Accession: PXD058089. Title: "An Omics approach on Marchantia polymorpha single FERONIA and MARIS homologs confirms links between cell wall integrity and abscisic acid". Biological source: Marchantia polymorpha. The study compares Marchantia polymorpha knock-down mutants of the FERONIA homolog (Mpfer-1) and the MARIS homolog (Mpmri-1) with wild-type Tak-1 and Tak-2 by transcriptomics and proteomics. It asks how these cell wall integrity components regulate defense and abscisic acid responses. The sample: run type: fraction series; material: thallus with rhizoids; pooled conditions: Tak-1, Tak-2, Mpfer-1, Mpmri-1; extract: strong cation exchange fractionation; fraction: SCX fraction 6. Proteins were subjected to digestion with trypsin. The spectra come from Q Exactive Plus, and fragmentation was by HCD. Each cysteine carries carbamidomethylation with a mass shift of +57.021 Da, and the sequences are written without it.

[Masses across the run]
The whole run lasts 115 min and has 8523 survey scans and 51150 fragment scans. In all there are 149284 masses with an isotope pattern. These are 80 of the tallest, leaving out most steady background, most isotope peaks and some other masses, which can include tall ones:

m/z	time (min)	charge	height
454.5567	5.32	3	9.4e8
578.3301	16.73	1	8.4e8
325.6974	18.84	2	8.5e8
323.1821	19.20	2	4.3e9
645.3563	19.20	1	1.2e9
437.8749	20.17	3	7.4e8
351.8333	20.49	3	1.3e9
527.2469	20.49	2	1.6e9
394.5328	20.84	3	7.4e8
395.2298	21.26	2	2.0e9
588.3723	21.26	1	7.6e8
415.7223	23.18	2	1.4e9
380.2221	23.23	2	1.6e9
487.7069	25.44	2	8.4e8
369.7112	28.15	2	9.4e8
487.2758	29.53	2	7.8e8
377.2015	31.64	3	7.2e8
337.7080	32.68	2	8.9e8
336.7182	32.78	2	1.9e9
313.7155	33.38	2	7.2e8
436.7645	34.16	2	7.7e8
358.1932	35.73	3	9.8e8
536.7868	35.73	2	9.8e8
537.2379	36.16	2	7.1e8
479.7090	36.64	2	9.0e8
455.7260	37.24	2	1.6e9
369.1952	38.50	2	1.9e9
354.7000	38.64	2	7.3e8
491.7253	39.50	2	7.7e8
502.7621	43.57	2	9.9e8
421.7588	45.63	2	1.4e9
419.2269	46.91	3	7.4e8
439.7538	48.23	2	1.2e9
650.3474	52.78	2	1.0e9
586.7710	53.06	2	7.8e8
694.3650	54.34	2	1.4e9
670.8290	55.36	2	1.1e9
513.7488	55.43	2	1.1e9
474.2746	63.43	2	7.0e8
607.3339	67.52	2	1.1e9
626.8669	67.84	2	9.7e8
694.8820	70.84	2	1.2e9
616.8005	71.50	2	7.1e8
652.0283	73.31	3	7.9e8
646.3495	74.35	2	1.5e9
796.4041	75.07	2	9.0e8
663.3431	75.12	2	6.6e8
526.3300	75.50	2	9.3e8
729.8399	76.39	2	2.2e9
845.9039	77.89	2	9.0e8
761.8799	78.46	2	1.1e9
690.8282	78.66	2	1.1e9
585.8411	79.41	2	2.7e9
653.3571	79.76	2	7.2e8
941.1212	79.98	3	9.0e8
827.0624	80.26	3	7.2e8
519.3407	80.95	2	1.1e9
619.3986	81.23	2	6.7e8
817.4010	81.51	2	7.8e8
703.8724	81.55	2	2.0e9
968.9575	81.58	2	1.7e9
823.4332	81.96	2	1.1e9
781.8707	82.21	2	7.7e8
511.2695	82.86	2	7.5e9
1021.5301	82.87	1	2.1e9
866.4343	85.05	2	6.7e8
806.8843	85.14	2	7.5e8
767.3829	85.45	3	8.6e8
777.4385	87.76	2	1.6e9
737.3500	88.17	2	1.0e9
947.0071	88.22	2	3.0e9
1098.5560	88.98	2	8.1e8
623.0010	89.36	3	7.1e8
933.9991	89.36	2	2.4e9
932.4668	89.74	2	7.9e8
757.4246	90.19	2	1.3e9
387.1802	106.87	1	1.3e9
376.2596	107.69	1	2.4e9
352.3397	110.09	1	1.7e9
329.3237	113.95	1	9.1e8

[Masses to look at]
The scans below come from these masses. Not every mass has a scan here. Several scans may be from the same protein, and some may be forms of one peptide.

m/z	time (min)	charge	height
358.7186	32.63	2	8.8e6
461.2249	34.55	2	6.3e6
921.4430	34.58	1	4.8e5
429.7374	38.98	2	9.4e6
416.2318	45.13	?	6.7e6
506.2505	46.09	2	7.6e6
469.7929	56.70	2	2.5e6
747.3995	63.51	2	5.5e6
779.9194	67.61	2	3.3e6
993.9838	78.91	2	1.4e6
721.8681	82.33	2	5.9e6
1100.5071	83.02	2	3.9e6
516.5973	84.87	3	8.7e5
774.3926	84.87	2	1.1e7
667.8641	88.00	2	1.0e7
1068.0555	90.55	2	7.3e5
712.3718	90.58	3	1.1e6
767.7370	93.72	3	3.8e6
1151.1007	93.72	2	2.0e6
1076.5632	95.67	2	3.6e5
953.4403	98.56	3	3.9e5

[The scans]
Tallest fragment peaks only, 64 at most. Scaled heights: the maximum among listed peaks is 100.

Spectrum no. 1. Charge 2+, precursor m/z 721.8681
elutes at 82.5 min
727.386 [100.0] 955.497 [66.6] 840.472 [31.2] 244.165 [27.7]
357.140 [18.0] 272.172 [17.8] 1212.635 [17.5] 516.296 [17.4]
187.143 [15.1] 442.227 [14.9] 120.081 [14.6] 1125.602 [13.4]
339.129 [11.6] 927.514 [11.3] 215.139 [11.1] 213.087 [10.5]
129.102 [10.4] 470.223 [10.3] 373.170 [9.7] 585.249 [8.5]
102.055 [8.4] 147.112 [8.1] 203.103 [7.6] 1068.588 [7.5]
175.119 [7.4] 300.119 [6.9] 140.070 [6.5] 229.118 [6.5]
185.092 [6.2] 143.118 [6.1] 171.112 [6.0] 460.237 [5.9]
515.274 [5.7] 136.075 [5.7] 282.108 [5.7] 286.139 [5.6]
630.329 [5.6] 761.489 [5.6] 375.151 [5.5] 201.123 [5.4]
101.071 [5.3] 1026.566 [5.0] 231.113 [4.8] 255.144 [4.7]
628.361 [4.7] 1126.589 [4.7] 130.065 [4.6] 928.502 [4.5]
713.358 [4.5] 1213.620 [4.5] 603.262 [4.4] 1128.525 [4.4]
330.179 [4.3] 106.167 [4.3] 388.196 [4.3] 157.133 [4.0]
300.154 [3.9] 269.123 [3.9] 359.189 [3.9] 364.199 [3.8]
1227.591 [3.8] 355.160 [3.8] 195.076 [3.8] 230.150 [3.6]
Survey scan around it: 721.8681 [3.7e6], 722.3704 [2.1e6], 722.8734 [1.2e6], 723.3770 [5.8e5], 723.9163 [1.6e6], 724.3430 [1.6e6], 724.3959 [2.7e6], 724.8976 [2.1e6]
Assignment: ETSGIDLPNPFPR (0.99)
Peak labels: 102.055 [a1] | 120.081 [imm F] | 143.118 [GI-CO internal] | 171.112 [GI internal] | 175.119 [y1] | 201.123 [ID-CO internal] | 203.103 [a2] | 213.087 [b2-H2O] | 229.118 [ID internal] | 255.144 [y2-NH3] | 272.172 [y2] | 286.139 [GID internal] | 300.119 [b3-H2O] | 357.140 [b4-H2O] | 359.189 [TSGI internal] | 364.199 [y6++] | 373.170 [SGID internal] | 375.151 [b4] | 470.223 [b5-H2O] | 516.296 [y4] | 585.249 [b6-H2O] | 603.262 [b6] | 630.329 [y5] | 713.358 [precursor-NH3++] | 727.386 [y6] | 840.472 [y7] | 955.497 [y8] | 1068.588 [y9] | 1125.602 [y10] | 1212.635 [y11]

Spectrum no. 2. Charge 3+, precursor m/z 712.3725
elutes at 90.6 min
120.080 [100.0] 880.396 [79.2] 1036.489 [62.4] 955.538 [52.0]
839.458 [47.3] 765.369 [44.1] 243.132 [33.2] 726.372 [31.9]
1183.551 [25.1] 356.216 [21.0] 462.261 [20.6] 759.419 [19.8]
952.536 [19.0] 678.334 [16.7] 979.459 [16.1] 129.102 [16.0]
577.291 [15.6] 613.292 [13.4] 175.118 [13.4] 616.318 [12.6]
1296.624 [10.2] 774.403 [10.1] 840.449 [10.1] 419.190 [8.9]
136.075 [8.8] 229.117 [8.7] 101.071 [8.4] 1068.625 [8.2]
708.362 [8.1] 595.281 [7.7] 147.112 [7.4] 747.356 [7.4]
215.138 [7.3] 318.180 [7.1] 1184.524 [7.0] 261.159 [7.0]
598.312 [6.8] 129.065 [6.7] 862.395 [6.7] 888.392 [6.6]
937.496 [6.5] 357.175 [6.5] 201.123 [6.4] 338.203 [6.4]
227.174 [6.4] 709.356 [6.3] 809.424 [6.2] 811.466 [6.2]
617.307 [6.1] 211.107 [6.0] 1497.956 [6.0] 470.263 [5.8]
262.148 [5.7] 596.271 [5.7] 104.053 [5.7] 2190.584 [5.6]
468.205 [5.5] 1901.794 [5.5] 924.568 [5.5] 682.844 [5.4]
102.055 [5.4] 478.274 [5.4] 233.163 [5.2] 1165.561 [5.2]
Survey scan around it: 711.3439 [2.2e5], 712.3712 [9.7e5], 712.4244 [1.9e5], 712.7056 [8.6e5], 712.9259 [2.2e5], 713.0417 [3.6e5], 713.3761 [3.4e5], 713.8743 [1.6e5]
Assignment: LGAQAGDLILFGVDSTDTVSR (0.99)
Peak labels: 101.071 [imm Q] | 120.080 [imm F] | 129.065 [GA internal] | 175.118 [y1] | 201.123 [TV internal] | 227.174 [LI internal] | 229.117 [DL internal] | 233.163 [LF-CO internal] | 261.159 [LF internal] | 262.148 [y2] | 318.180 [LFG internal] | 357.175 [AGDL internal] | 419.190 [FGVD internal] | 462.261 [y4] | 577.291 [y5] | 595.281 [b7-H2O] | 596.271 [b7-NH3] | 613.292 [b7] | 678.334 [y6] | 708.362 [b8-H2O] | 709.356 [b8-NH3] | 726.372 [b8] | 747.356 [y7-H2O] | 765.369 [y7] | 811.466 [a9] | 839.458 [b9] | 862.395 [y8-H2O] | 880.396 [y8] | 952.536 [b10] | 979.459 [y9] | 1036.489 [y10] | 1165.561 [y11-H2O] | 1183.551 [y11] | 1296.624 [y12]
Probably co-isolated: ELLLPVPTLVDSK (2+, m/z 712.42): 147.112 [y1] | 243.132 [b2] | 356.216 [b3] | 759.419 [y7] | 955.538 [y9] | 1068.625 [y10]

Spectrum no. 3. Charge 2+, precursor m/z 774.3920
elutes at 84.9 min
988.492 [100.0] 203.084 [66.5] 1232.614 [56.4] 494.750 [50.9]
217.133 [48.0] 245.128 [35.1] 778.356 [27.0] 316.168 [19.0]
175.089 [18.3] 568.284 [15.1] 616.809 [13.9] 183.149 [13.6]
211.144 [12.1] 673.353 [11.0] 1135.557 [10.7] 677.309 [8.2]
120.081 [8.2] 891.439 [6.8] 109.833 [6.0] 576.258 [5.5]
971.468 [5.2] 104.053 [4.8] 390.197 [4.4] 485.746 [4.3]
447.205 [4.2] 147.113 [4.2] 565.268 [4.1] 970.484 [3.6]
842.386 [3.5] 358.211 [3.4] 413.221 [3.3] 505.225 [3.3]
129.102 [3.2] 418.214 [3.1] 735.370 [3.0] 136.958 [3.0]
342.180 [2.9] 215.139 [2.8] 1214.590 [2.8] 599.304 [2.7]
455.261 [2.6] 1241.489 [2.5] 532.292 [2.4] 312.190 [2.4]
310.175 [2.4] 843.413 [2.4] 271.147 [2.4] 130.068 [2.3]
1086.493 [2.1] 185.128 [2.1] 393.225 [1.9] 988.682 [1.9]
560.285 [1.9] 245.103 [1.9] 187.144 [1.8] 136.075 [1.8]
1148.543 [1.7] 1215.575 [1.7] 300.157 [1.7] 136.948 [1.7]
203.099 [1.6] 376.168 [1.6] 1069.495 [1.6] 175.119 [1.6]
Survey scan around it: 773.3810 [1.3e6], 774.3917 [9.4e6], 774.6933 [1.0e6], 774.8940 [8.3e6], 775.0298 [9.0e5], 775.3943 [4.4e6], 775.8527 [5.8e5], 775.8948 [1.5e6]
Assignment: MALPFPITTADNEK (0.99)
Peak labels: 104.053 [imm M] | 120.081 [imm F] | 129.102 [y1-H2O] | 147.113 [y1] | 175.089 [a2] | 183.149 [LP-CO internal] | 185.128 [AL internal] | 187.144 [IT-CO internal] | 203.084 [b2] | 211.144 [LP internal] | 215.139 [IT internal] | 217.133 [PF-CO internal] | 245.128 [PF internal] | 312.190 [PIT internal] | 316.168 [b3] | 342.180 [PFP internal] | 358.211 [LPF internal] | 390.197 [y3] | 413.221 [b4] | 455.261 [LPFP internal] | 485.746 [y9-H2O++] | 494.750 [y9++] | 505.225 [y4] | 532.292 [a5] | 560.285 [b5] | 568.284 [y10++] | 576.258 [y5] | 599.304 [PITTAD internal] | 616.809 [y11++] | 673.353 [y12++] | 677.309 [y6] | 778.356 [y7] | 891.439 [y8] | 970.484 [y9-H2O] | 971.468 [y9-NH3] | 988.492 [y9] | 1135.557 [y10] | 1232.614 [y11]

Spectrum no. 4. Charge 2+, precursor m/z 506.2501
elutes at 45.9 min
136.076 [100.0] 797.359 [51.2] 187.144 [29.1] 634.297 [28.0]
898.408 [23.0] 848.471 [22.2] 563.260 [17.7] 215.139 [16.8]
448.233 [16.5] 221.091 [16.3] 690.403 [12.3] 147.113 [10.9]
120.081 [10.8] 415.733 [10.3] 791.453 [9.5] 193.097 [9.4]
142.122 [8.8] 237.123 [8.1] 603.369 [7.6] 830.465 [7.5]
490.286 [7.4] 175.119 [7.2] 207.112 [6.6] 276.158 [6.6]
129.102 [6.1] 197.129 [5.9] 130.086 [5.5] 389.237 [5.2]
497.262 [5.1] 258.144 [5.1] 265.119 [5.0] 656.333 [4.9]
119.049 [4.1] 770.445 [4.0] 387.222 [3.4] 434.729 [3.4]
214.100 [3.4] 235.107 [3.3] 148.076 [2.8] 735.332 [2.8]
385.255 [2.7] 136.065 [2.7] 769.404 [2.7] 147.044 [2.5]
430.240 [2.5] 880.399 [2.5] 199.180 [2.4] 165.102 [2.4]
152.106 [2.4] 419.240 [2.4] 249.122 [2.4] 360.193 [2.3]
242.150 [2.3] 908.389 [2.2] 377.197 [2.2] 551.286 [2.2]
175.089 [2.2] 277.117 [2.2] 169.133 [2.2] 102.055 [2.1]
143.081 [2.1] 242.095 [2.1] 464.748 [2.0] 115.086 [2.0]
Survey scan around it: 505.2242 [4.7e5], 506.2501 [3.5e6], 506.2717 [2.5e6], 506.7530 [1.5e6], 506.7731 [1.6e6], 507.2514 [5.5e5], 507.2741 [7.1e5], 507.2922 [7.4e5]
Assignment: ITYADAMAR (0.99)
Peak labels: 136.076 [imm Y] | 175.119 [y1] | 187.144 [a2] | 197.129 [b2-H2O] | 207.112 [YA-CO internal] | 215.139 [b2] | 235.107 [YA internal] | 237.123 [TY-CO internal] | 265.119 [TY internal] | 360.193 [b3-H2O] | 377.197 [y3] | 448.233 [y4] | 563.260 [y5] | 634.297 [y6] | 797.359 [y7] | 880.399 [y8-H2O] | 898.408 [y8]
Probably co-isolated: YGTSLTIEK (2+, m/z 506.27): 147.113 [y1] | 221.091 [b2] | 276.158 [y2] | 389.237 [y3] | 490.286 [y4] | 603.369 [y5] | 690.403 [y6] | 791.453 [y7] | 848.471 [y8]

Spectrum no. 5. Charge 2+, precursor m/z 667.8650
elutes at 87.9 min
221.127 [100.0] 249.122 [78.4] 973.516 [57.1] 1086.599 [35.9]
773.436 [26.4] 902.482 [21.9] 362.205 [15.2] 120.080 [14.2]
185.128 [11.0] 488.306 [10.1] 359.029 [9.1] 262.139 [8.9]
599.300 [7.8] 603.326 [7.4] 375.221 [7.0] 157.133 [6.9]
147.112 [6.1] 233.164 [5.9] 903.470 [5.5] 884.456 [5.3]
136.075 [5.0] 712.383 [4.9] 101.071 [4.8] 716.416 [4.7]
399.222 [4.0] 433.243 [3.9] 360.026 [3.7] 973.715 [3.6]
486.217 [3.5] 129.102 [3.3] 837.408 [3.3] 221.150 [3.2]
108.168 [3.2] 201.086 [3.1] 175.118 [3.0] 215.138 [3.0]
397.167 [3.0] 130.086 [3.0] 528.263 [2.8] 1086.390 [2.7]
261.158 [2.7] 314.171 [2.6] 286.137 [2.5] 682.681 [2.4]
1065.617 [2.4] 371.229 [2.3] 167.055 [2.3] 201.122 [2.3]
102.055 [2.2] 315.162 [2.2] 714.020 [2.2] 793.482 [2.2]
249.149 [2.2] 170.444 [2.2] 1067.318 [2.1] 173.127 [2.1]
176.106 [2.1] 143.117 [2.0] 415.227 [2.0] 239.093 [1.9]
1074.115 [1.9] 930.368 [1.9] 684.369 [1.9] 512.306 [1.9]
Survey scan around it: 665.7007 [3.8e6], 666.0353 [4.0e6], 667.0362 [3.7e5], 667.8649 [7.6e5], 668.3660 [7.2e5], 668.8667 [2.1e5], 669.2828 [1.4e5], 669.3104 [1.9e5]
Assignment: TFIAEGLDLIDK (0.99)
Peak labels: 102.055 [imm E] | 120.080 [imm F] | 129.102 [y1-H2O] | 130.086 [y1-NH3] | 147.112 [y1] | 157.133 [IA-CO internal] | 185.128 [IA internal] | 201.086 [AE internal] | 221.127 [a2] | 233.164 [FI-CO internal] | 249.122 [b2] | 261.158 [FI internal] | 262.139 [y2] | 286.137 [GLD internal] | 314.171 [IAE internal] | 362.205 [b3] | 375.221 [y3] | 399.222 [GLDL internal] | 433.243 [b4] | 488.306 [y4] | 603.326 [y5] | 716.416 [y6] | 773.436 [y7] | 902.482 [y8] | 973.516 [y9] | 1086.599 [y10]

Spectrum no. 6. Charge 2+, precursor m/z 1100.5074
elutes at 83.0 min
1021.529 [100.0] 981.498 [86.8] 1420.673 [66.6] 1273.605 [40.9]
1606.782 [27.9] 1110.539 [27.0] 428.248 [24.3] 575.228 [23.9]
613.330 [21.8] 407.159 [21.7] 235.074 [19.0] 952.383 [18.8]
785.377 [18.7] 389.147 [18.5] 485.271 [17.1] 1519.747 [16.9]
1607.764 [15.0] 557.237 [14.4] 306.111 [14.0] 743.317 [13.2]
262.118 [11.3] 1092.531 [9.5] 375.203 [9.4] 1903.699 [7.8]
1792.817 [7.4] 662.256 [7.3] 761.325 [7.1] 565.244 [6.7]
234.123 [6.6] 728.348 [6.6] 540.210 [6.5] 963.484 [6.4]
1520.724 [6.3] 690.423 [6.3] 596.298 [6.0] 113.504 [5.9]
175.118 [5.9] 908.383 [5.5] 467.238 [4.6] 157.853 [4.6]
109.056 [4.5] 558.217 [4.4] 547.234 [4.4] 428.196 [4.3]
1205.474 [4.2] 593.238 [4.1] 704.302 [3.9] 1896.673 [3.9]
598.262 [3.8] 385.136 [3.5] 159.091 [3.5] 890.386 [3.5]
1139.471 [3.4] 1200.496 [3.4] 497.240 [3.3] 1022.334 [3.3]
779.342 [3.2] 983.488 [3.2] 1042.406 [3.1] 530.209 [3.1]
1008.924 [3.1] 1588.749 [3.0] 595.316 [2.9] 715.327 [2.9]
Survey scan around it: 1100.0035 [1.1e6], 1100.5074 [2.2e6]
Assignment: SM(ox)ATWSVFYEPVGDQGPPSK at M+1 (0.99)
Peak labels: 159.091 [imm W] | 235.074 [b2] | 306.111 [b3] | 389.147 [b4-H2O] | 407.159 [b4] | 428.248 [y4] | 485.271 [y5] | 497.240 [SVFY internal] | 565.244 [a5] | 575.228 [b5-H2O] | 593.238 [b5] | 595.316 [y6-H2O] | 596.298 [y6-NH3] | 613.330 [y6] | 662.256 [b6-H2O] | 761.325 [b7-H2O] | 779.342 [b7] | 785.377 [y8] | 963.484 [y10-H2O] | 981.498 [y10] | 1092.531 [y11-H2O] | 1110.539 [y11] | 1200.496 [b10-H2O] | 1273.605 [y12] | 1420.673 [y13] | 1519.747 [y14] | 1588.749 [y15-H2O] | 1606.782 [y15]

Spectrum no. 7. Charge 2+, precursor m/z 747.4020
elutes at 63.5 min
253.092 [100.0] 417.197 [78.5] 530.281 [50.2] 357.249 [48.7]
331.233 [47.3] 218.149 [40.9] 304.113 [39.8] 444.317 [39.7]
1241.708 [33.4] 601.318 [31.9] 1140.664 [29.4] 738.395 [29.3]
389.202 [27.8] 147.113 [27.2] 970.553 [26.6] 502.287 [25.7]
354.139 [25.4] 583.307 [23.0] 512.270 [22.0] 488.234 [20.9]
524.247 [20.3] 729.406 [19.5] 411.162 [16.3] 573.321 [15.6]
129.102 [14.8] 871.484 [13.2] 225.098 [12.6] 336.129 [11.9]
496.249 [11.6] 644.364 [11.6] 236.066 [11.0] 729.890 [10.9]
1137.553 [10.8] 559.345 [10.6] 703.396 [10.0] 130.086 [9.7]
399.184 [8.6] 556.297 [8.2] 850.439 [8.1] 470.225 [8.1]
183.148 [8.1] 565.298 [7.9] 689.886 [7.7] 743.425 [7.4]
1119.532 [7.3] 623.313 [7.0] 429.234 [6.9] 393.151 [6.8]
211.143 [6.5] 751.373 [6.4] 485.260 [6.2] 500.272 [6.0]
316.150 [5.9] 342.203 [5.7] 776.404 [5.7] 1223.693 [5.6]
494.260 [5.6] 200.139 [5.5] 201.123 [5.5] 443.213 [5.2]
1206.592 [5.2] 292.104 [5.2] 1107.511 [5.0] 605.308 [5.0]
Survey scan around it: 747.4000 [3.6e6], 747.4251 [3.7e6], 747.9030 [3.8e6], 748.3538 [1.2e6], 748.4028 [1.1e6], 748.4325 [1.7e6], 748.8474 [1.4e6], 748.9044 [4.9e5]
Assignment: DHTGIVQVATDPIK (0.99)
Peak labels: 129.102 [y1-H2O] | 130.086 [y1-NH3] | 147.113 [y1] | 183.148 [PI-CO internal] | 211.143 [PI internal] | 225.098 [a2] | 253.092 [b2] | 336.129 [b3-H2O] | 354.139 [b3] | 357.249 [y3] | 393.151 [b4-H2O] | 411.162 [b4] | 496.249 [a5] | 524.247 [b5] | 556.297 [y5-NH3] | 573.321 [y5] | 605.308 [b6-H2O] | 623.313 [b6] | 644.364 [y6] | 689.886 [y13++] | 738.395 [precursor-H2O++] | 743.425 [y7] | 751.373 [b7] | 850.439 [b8] | 871.484 [y8] | 970.553 [y9] | 1119.532 [b11-H2O] | 1137.553 [b11] | 1140.664 [y11] | 1223.693 [y12-H2O] | 1241.708 [y12]

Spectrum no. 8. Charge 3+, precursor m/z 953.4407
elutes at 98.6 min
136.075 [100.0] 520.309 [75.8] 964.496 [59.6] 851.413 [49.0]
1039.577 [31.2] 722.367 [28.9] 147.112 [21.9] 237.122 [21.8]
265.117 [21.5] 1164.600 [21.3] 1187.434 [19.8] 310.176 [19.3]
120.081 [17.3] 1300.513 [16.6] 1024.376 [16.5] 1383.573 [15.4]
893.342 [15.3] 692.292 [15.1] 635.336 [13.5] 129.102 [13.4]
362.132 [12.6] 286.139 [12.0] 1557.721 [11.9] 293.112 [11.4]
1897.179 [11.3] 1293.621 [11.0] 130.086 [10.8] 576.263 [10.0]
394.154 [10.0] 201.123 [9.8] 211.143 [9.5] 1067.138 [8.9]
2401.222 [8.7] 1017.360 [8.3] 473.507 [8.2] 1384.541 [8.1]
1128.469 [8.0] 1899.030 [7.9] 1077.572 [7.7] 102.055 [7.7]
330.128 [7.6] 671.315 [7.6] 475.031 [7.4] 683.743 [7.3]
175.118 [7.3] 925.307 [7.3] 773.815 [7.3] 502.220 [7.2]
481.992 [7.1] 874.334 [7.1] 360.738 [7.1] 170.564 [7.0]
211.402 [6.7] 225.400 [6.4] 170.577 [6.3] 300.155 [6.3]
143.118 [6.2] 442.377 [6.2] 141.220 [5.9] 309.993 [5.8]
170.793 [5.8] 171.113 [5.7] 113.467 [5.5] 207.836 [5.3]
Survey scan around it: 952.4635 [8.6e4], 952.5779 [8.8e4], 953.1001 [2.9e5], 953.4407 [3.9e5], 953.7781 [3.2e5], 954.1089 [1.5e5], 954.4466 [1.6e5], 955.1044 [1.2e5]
Assignment: VADFSDEEMYITYESLLESDPLYK at M+1 (0.99)
Peak labels: 102.055 [imm E] | 120.081 [imm F] | 129.102 [y1-H2O] | 130.086 [y1-NH3] | 136.075 [imm Y] | 143.118 [a2] | 147.112 [y1] | 171.113 [b2] | 201.123 [SL internal] | 211.143 [PL internal] | 237.122 [TY-CO internal] | 265.117 [TY internal] | 286.139 [b3] | 293.112 [YE internal] | 310.176 [y2] | 502.220 [b5-H2O] | 520.309 [y4] | 635.336 [y5] | 722.367 [y6] | 851.413 [y7] | 893.342 [b8] | 964.496 [y8] | 1024.376 [b9] | 1077.572 [y9] | 1164.600 [y10] | 1187.434 [b10] | 1300.513 [b11] | 1383.573 [b12-H2O]

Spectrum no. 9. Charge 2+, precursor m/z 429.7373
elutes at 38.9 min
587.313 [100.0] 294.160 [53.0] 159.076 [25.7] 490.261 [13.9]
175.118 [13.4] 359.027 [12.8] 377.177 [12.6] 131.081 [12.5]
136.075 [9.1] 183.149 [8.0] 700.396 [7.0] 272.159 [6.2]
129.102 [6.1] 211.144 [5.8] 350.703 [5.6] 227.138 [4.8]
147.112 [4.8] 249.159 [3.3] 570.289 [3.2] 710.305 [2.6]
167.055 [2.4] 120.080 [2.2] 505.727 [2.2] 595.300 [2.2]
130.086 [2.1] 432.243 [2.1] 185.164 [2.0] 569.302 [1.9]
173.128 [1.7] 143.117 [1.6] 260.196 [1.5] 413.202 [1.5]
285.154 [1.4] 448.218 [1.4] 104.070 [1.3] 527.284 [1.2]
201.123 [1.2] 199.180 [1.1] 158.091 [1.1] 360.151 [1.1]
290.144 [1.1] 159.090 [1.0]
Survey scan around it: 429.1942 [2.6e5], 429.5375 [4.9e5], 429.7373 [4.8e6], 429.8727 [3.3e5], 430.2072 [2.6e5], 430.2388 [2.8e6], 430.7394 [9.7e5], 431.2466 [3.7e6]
Assignment: SALPLSDR (0.99)
Peak labels: 131.081 [a2] | 158.091 [y1-NH3] | 159.076 [b2] | 173.128 [LS-CO internal] | 175.118 [y1] | 183.149 [LP-CO internal] | 201.123 [LS internal] | 211.144 [LP internal] | 272.159 [b3] | 285.154 [y5-H2O++] | 290.144 [y2] | 294.160 [y5++] | 350.703 [y6++] | 360.151 [y3-NH3] | 377.177 [y3] | 413.202 [PLSD internal] | 490.261 [y4] | 569.302 [y5-H2O] | 570.289 [y5-NH3] | 587.313 [y5] | 700.396 [y6]

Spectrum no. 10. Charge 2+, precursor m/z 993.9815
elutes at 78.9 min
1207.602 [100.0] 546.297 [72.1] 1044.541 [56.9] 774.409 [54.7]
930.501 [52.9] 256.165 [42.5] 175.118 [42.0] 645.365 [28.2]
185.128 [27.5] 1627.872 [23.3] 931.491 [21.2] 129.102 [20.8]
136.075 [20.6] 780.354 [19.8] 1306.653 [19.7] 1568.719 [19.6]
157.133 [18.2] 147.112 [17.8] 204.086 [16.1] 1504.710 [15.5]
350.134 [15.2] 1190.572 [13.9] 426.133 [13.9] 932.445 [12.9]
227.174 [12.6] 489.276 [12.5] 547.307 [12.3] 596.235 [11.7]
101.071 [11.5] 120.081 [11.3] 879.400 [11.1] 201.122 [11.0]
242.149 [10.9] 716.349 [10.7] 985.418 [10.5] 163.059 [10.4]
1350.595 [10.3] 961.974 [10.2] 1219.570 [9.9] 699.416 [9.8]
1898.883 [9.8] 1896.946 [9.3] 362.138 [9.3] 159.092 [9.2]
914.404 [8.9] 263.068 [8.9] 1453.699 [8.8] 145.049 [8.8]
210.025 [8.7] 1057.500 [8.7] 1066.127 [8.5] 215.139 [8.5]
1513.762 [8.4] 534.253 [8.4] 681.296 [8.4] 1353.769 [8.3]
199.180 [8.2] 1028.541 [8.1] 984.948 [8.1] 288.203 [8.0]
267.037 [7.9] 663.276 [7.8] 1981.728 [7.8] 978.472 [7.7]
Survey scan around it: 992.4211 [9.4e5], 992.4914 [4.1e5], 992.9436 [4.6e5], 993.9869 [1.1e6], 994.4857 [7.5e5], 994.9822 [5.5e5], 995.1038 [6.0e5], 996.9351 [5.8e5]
Assignment: ALAYDM(ox)VYNGVEVGGGSLR (0.99)
Peak labels: 136.075 [imm Y] | 157.133 [a2] | 175.118 [y1] | 185.128 [b2] | 201.122 [SL internal] | 256.165 [b3] | 263.068 [DM(ox) internal] | 288.203 [y2] | 350.134 [AYD internal] | 362.138 [DM(ox)V internal] | 426.133 [YDM(ox) internal] | 489.276 [y5] | 534.253 [b5] | 546.297 [y6] | 645.365 [y7] | 663.276 [b6-H2O] | 681.296 [b6] | 774.409 [y8] | 780.354 [b7] | 930.501 [y10] | 961.974 [precursor-CH4SO++] | 1044.541 [y11] | 1190.572 [y12-NH3] | 1207.602 [y12] | 1453.699 [y14] | 1568.719 [y15] | 1898.883 [y18-NH3]

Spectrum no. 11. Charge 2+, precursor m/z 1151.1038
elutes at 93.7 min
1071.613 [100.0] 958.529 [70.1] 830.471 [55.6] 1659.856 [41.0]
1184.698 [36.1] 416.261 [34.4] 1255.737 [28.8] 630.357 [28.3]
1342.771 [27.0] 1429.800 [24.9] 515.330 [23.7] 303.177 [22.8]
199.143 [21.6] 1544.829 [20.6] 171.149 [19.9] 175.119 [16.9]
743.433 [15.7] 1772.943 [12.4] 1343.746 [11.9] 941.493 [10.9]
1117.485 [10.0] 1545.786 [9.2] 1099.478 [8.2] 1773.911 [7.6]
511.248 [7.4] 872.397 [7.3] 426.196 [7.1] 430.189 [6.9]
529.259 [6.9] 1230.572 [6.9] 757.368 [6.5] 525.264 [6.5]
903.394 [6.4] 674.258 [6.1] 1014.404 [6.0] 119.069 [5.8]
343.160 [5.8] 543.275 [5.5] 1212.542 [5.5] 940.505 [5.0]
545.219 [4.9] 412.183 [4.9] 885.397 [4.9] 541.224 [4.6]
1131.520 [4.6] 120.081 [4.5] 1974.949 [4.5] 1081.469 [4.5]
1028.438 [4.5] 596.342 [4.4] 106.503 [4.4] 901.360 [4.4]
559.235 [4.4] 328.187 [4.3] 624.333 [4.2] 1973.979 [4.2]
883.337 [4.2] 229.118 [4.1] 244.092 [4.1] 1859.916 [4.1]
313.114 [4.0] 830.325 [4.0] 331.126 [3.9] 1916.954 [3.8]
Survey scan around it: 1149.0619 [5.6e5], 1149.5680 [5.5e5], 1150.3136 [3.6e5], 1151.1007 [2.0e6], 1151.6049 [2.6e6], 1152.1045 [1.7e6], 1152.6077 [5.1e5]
Assignment: VVEGGSLDDSSAIIQSLDVLQR (0.99)
Peak labels: 171.149 [a2] | 175.119 [y1] | 199.143 [b2] | 229.118 [VE internal] | 244.092 [EGG internal] | 303.177 [y2] | 328.187 [b3] | 331.126 [EGGS internal] | 343.160 [VEGG internal] | 416.261 [y3] | 511.248 [b6-H2O] | 515.330 [y4] | 529.259 [b6] | 624.333 [b7-H2O] | 630.357 [y5] | 743.433 [y6] | 757.368 [b8] | 830.471 [y7] | 872.397 [b9] | 941.493 [y8-NH3] | 958.529 [y8] | 1071.613 [y9] | 1099.478 [b12-H2O] | 1117.485 [b12] | 1184.698 [y10] | 1230.572 [b13] | 1255.737 [y11] | 1342.771 [y12] | 1429.800 [y13] | 1544.829 [y14] | 1659.856 [y15] | 1772.943 [y16]

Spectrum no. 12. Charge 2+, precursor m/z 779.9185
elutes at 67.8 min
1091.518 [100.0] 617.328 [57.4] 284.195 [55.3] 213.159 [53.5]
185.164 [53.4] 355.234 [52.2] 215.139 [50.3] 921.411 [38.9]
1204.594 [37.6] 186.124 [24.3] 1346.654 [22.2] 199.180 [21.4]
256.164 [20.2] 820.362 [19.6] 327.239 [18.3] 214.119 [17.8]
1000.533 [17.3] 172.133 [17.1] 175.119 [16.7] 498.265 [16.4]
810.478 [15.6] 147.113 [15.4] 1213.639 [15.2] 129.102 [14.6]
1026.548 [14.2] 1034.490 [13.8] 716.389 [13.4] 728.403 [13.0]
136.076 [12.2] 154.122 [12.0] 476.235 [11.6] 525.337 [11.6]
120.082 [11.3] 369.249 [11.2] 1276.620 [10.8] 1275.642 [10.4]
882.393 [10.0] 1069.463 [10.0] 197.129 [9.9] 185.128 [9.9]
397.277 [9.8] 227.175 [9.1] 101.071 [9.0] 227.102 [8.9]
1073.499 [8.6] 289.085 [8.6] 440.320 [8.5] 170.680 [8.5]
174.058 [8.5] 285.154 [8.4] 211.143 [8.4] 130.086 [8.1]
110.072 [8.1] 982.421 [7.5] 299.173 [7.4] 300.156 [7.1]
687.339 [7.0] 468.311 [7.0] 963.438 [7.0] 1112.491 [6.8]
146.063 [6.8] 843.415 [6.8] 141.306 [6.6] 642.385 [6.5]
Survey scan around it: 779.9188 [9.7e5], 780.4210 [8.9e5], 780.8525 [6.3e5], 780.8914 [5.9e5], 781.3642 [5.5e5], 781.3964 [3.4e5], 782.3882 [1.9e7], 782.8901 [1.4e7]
Assignment: VLAAIGLTSEQAEEK (0.99)
Peak labels: 101.071 [imm Q] | 129.102 [y1-H2O] | 130.086 [y1-NH3] | 147.113 [y1] | 185.128 [LA internal] | 185.164 [a2] | 197.129 [LT-H2O internal] | 213.159 [b2] | 215.139 [LT internal] | 256.164 [LAA internal] | 284.195 [b3] | 327.239 [a4] | 355.234 [b4] | 369.249 [LAAI internal] | 440.320 [a5] | 468.311 [b5] | 476.235 [y4] | 525.337 [b6] | 820.362 [y7] | 921.411 [y8] | 1034.490 [y9] | 1073.499 [y10-H2O] | 1091.518 [y10] | 1204.594 [y11] | 1275.642 [y12] | 1346.654 [y13]

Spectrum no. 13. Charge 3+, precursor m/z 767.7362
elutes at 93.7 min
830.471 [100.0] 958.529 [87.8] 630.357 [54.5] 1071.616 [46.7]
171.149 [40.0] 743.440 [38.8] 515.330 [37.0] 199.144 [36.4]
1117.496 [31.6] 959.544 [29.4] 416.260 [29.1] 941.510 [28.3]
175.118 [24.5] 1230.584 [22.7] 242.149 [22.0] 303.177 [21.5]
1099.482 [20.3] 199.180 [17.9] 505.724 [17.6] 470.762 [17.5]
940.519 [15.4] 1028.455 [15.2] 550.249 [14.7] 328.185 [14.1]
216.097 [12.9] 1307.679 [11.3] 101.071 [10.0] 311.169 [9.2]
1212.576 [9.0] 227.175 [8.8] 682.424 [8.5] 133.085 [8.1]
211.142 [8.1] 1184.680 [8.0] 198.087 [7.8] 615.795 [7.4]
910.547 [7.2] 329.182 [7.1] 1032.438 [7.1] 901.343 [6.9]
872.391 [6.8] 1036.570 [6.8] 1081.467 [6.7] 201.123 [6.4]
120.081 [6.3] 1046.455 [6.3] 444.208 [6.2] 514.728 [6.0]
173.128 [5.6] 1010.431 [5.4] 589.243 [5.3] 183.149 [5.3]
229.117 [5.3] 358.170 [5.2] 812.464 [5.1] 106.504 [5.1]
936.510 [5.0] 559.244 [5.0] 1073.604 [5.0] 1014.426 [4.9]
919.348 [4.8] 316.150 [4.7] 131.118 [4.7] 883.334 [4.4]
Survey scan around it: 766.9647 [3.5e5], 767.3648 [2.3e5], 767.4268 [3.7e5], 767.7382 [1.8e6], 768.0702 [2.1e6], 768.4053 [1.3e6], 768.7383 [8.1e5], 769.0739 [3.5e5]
Same neutral mass as scan 11, in a different charge state and at about the same time. Shared peaks include scan 11's y2, y3, y4, y5, y6, y7, y8 and y9.
Assignment: VVEGGSLDDSSAIIQSLDVLQR (0.99)
Peak labels: 101.071 [imm Q] | 171.149 [a2] | 173.128 [SL-CO internal] | 175.118 [y1] | 198.087 [QS-H2O internal] | 199.144 [b2] | 199.180 [II-CO internal] | 201.123 [SL internal] | 216.097 [QS internal] | 227.175 [II internal] | 229.117 [VE internal] | 242.149 [IQ internal] | 303.177 [y2] | 311.169 [IQS-H2O internal] | 316.150 [SLD internal] | 328.185 [b3] | 329.182 [IQS internal] | 416.260 [y3] | 444.208 [QSLD internal] | 470.762 [y8-H2O++] | 515.330 [y4] | 630.357 [y5] | 743.440 [y6] | 812.464 [y7-H2O] | 830.471 [y7] | 872.391 [b9] | 940.519 [y8-H2O] | 941.510 [y8-NH3] | 958.529 [y8] | 1028.455 [b11-H2O] | 1046.455 [b11] | 1071.616 [y9] | 1099.482 [b12-H2O] | 1117.496 [b12] | 1212.576 [b13-H2O] | 1230.584 [b13]

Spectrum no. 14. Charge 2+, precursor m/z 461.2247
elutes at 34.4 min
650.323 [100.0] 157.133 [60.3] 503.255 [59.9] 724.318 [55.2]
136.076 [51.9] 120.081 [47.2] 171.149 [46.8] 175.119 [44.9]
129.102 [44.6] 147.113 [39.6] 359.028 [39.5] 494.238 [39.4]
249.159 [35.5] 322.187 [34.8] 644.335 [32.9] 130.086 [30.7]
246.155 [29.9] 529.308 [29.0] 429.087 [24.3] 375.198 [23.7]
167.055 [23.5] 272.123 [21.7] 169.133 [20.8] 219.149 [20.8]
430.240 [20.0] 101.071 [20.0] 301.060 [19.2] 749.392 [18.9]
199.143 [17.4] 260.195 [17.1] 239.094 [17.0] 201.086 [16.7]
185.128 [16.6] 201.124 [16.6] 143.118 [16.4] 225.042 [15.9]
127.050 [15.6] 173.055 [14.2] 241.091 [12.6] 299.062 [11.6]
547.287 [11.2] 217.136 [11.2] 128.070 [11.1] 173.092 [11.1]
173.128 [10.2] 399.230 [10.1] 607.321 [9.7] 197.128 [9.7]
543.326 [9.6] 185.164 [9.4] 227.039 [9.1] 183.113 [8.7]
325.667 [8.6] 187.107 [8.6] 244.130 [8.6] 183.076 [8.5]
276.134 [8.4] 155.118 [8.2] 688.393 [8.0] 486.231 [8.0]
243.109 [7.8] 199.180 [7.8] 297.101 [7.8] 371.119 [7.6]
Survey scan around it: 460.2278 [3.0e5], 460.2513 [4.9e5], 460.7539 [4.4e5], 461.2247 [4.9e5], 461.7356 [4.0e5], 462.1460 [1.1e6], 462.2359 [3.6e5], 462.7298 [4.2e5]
Assignment: GDVFQEAR (0.99)
Peak labels: 101.071 [imm Q] | 120.081 [imm F] | 173.055 [b2] | 175.119 [y1] | 244.130 [a3] | 246.155 [y2] | 272.123 [b3] | 325.667 [y5++] | 375.198 [y3] | 486.231 [y4-NH3] | 503.255 [y4] | 650.323 [y5] | 749.392 [y6]

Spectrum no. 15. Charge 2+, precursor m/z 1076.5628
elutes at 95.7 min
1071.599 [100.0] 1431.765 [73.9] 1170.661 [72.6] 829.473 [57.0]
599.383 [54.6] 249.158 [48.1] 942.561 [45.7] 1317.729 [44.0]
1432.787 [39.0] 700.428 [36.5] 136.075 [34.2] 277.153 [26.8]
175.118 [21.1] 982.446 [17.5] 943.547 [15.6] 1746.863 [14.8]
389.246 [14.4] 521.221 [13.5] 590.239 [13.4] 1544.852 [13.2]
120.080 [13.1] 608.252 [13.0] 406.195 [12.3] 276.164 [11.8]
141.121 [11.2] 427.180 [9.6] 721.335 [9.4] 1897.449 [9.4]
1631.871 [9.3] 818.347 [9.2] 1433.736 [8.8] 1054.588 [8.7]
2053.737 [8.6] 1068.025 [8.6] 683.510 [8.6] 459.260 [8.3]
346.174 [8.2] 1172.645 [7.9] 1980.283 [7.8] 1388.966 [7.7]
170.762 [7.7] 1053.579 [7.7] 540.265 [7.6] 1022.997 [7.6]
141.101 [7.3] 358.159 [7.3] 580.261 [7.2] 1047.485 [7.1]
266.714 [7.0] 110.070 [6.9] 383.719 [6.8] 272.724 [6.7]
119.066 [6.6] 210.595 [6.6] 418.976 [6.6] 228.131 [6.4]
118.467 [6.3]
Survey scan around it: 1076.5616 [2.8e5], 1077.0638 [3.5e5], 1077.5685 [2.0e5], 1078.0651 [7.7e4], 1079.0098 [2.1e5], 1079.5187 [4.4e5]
Assignment: YLEDSLNFVEIETPILTR (0.99)
Peak labels: 120.080 [imm F] | 136.075 [imm Y] | 175.118 [y1] | 228.131 [LN internal] | 249.158 [a2] | 276.164 [y2] | 277.153 [b2] | 358.159 [LED internal] | 389.246 [y3] | 406.195 [b3] | 521.221 [b4] | 580.261 [a5] | 590.239 [b5-H2O] | 599.383 [y5] | 608.252 [b5] | 700.428 [y6] | 721.335 [b6] | 818.347 [b7-NH3] | 829.473 [y7] | 942.561 [y8] | 982.446 [b8] | 1053.579 [y9-H2O] | 1054.588 [y9-H2O isotope] | 1071.599 [y9] | 1170.661 [y10] | 1317.729 [y11] | 1431.765 [y12] | 1544.852 [y13] | 1631.871 [y14]

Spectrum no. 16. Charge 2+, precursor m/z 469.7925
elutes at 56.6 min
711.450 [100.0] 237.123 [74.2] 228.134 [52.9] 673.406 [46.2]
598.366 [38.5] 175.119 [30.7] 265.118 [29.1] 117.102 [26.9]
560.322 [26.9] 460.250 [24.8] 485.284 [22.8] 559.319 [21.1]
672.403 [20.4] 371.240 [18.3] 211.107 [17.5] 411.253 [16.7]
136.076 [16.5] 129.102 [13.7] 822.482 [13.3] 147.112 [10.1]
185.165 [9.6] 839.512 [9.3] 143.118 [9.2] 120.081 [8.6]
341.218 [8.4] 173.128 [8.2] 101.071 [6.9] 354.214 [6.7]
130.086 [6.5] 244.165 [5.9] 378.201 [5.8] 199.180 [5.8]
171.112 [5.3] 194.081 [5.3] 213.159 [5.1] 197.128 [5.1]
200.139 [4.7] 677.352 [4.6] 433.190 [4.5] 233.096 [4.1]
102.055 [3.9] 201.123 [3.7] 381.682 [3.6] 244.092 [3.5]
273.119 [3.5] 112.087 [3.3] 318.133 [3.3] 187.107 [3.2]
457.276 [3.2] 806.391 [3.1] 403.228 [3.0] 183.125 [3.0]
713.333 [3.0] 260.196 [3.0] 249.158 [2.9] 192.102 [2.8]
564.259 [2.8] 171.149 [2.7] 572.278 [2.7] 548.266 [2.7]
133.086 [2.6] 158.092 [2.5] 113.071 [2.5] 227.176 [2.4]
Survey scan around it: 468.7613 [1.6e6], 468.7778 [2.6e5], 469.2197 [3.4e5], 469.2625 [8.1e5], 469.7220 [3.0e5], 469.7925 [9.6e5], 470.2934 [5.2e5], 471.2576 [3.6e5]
Assignment: VQLLNPVR (0.99)
Peak labels: 101.071 [imm Q] | 112.087 [imm R-NH3] | 158.092 [y1-NH3] | 175.119 [y1] | 200.139 [a2] | 211.107 [b2-NH3] | 228.134 [b2] | 341.218 [b3] | 354.214 [y3-NH3] | 371.240 [y3] | 485.284 [y4] | 598.366 [y5] | 711.450 [y6] | 822.482 [y7-NH3] | 839.512 [y7]

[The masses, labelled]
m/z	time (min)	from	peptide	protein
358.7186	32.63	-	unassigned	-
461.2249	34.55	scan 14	GDVFQEAR	Aminoacyl-transfer RNA synthetases class-II family profile domain-containing protein (A0A176WL36)
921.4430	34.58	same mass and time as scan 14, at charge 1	GDVFQEAR	Aminoacyl-transfer RNA synthetases class-II family profile domain-containing protein (A0A176WL36)
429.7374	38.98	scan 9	SALPLSDR	Aminoacyl-transfer RNA synthetases class-II family profile domain-containing protein (A0A176WL36)
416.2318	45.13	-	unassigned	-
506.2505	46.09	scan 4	ITYADAMAR	Aminoacyl-transfer RNA synthetases class-II family profile domain-containing protein (A0A176WL36)
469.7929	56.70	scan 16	VQLLNPVR	Aminoacyl-transfer RNA synthetases class-II family profile domain-containing protein (A0A176WL36)
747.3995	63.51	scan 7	DHTGIVQVATDPIK	Aminoacyl-transfer RNA synthetases class-II family profile domain-containing protein (A0A176WL36)
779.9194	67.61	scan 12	VLAAIGLTSEQAEEK	Aminoacyl-transfer RNA synthetases class-II family profile domain-containing protein (A0A176WL36)
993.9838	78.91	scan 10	ALAYDM(ox)VYNGVEVGGGSLR	Aminoacyl-transfer RNA synthetases class-II family profile domain-containing protein (A0A176WL36)
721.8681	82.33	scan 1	ETSGIDLPNPFPR	Aminoacyl-transfer RNA synthetases class-II family profile domain-containing protein (A0A176WL36)
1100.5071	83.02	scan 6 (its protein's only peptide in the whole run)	SM(ox)ATWSVFYEPVGDQGPPSK at M+1	Bet v I/Major latex protein domain-containing protein (A0A176VEK5) (rests on one peptide)
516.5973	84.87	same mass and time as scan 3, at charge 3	MALPFPITTADNEK	Aminoacyl-transfer RNA synthetases class-II family profile domain-containing protein (A0A176WL36)
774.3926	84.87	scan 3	MALPFPITTADNEK	Aminoacyl-transfer RNA synthetases class-II family profile domain-containing protein (A0A176WL36)
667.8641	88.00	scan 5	TFIAEGLDLIDK	Aminoacyl-transfer RNA synthetases class-II family profile domain-containing protein (A0A176WL36)
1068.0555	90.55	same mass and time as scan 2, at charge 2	LGAQAGDLILFGVDSTDTVSR	Aminoacyl-transfer RNA synthetases class-II family profile domain-containing protein (A0A176WL36)
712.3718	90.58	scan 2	LGAQAGDLILFGVDSTDTVSR	Aminoacyl-transfer RNA synthetases class-II family profile domain-containing protein (A0A176WL36)
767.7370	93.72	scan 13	VVEGGSLDDSSAIIQSLDVLQR	Aminoacyl-transfer RNA synthetases class-II family profile domain-containing protein (A0A176WL36)
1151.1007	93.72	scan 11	VVEGGSLDDSSAIIQSLDVLQR	Aminoacyl-transfer RNA synthetases class-II family profile domain-containing protein (A0A176WL36)
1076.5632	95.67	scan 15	YLEDSLNFVEIETPILTR	Aminoacyl-transfer RNA synthetases class-II family profile domain-containing protein (A0A176WL36)
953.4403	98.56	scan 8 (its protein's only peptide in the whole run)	VADFSDEEMYITYESLLESDPLYK at M+1	Bet v I/Major latex protein domain-containing protein (A0A176VEK5) (rests on one peptide)

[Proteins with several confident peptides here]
- Scans 1, 2, 3, 4, 5, 7, 9, 10, 11, 12, 13, 14, 15 and 16: 13 peptides of Aminoacyl-transfer RNA synthetases class-II family profile domain-containing protein (AXG93_1913s1870, A0A176WL36). These scans cover residues 77-84, 128-141, 188-209, 247-264, 355-376, 435-442, 454-475, 482-502, 509-520, 566-584 and 594-608 of its 685 residues.
- Scans 6 and 8: 2 peptides of Bet v I/Major latex protein domain-containing protein (AXG93_698s1070, A0A176VEK5). These scans cover residues 72-95 and 112-131 of its 163 residues.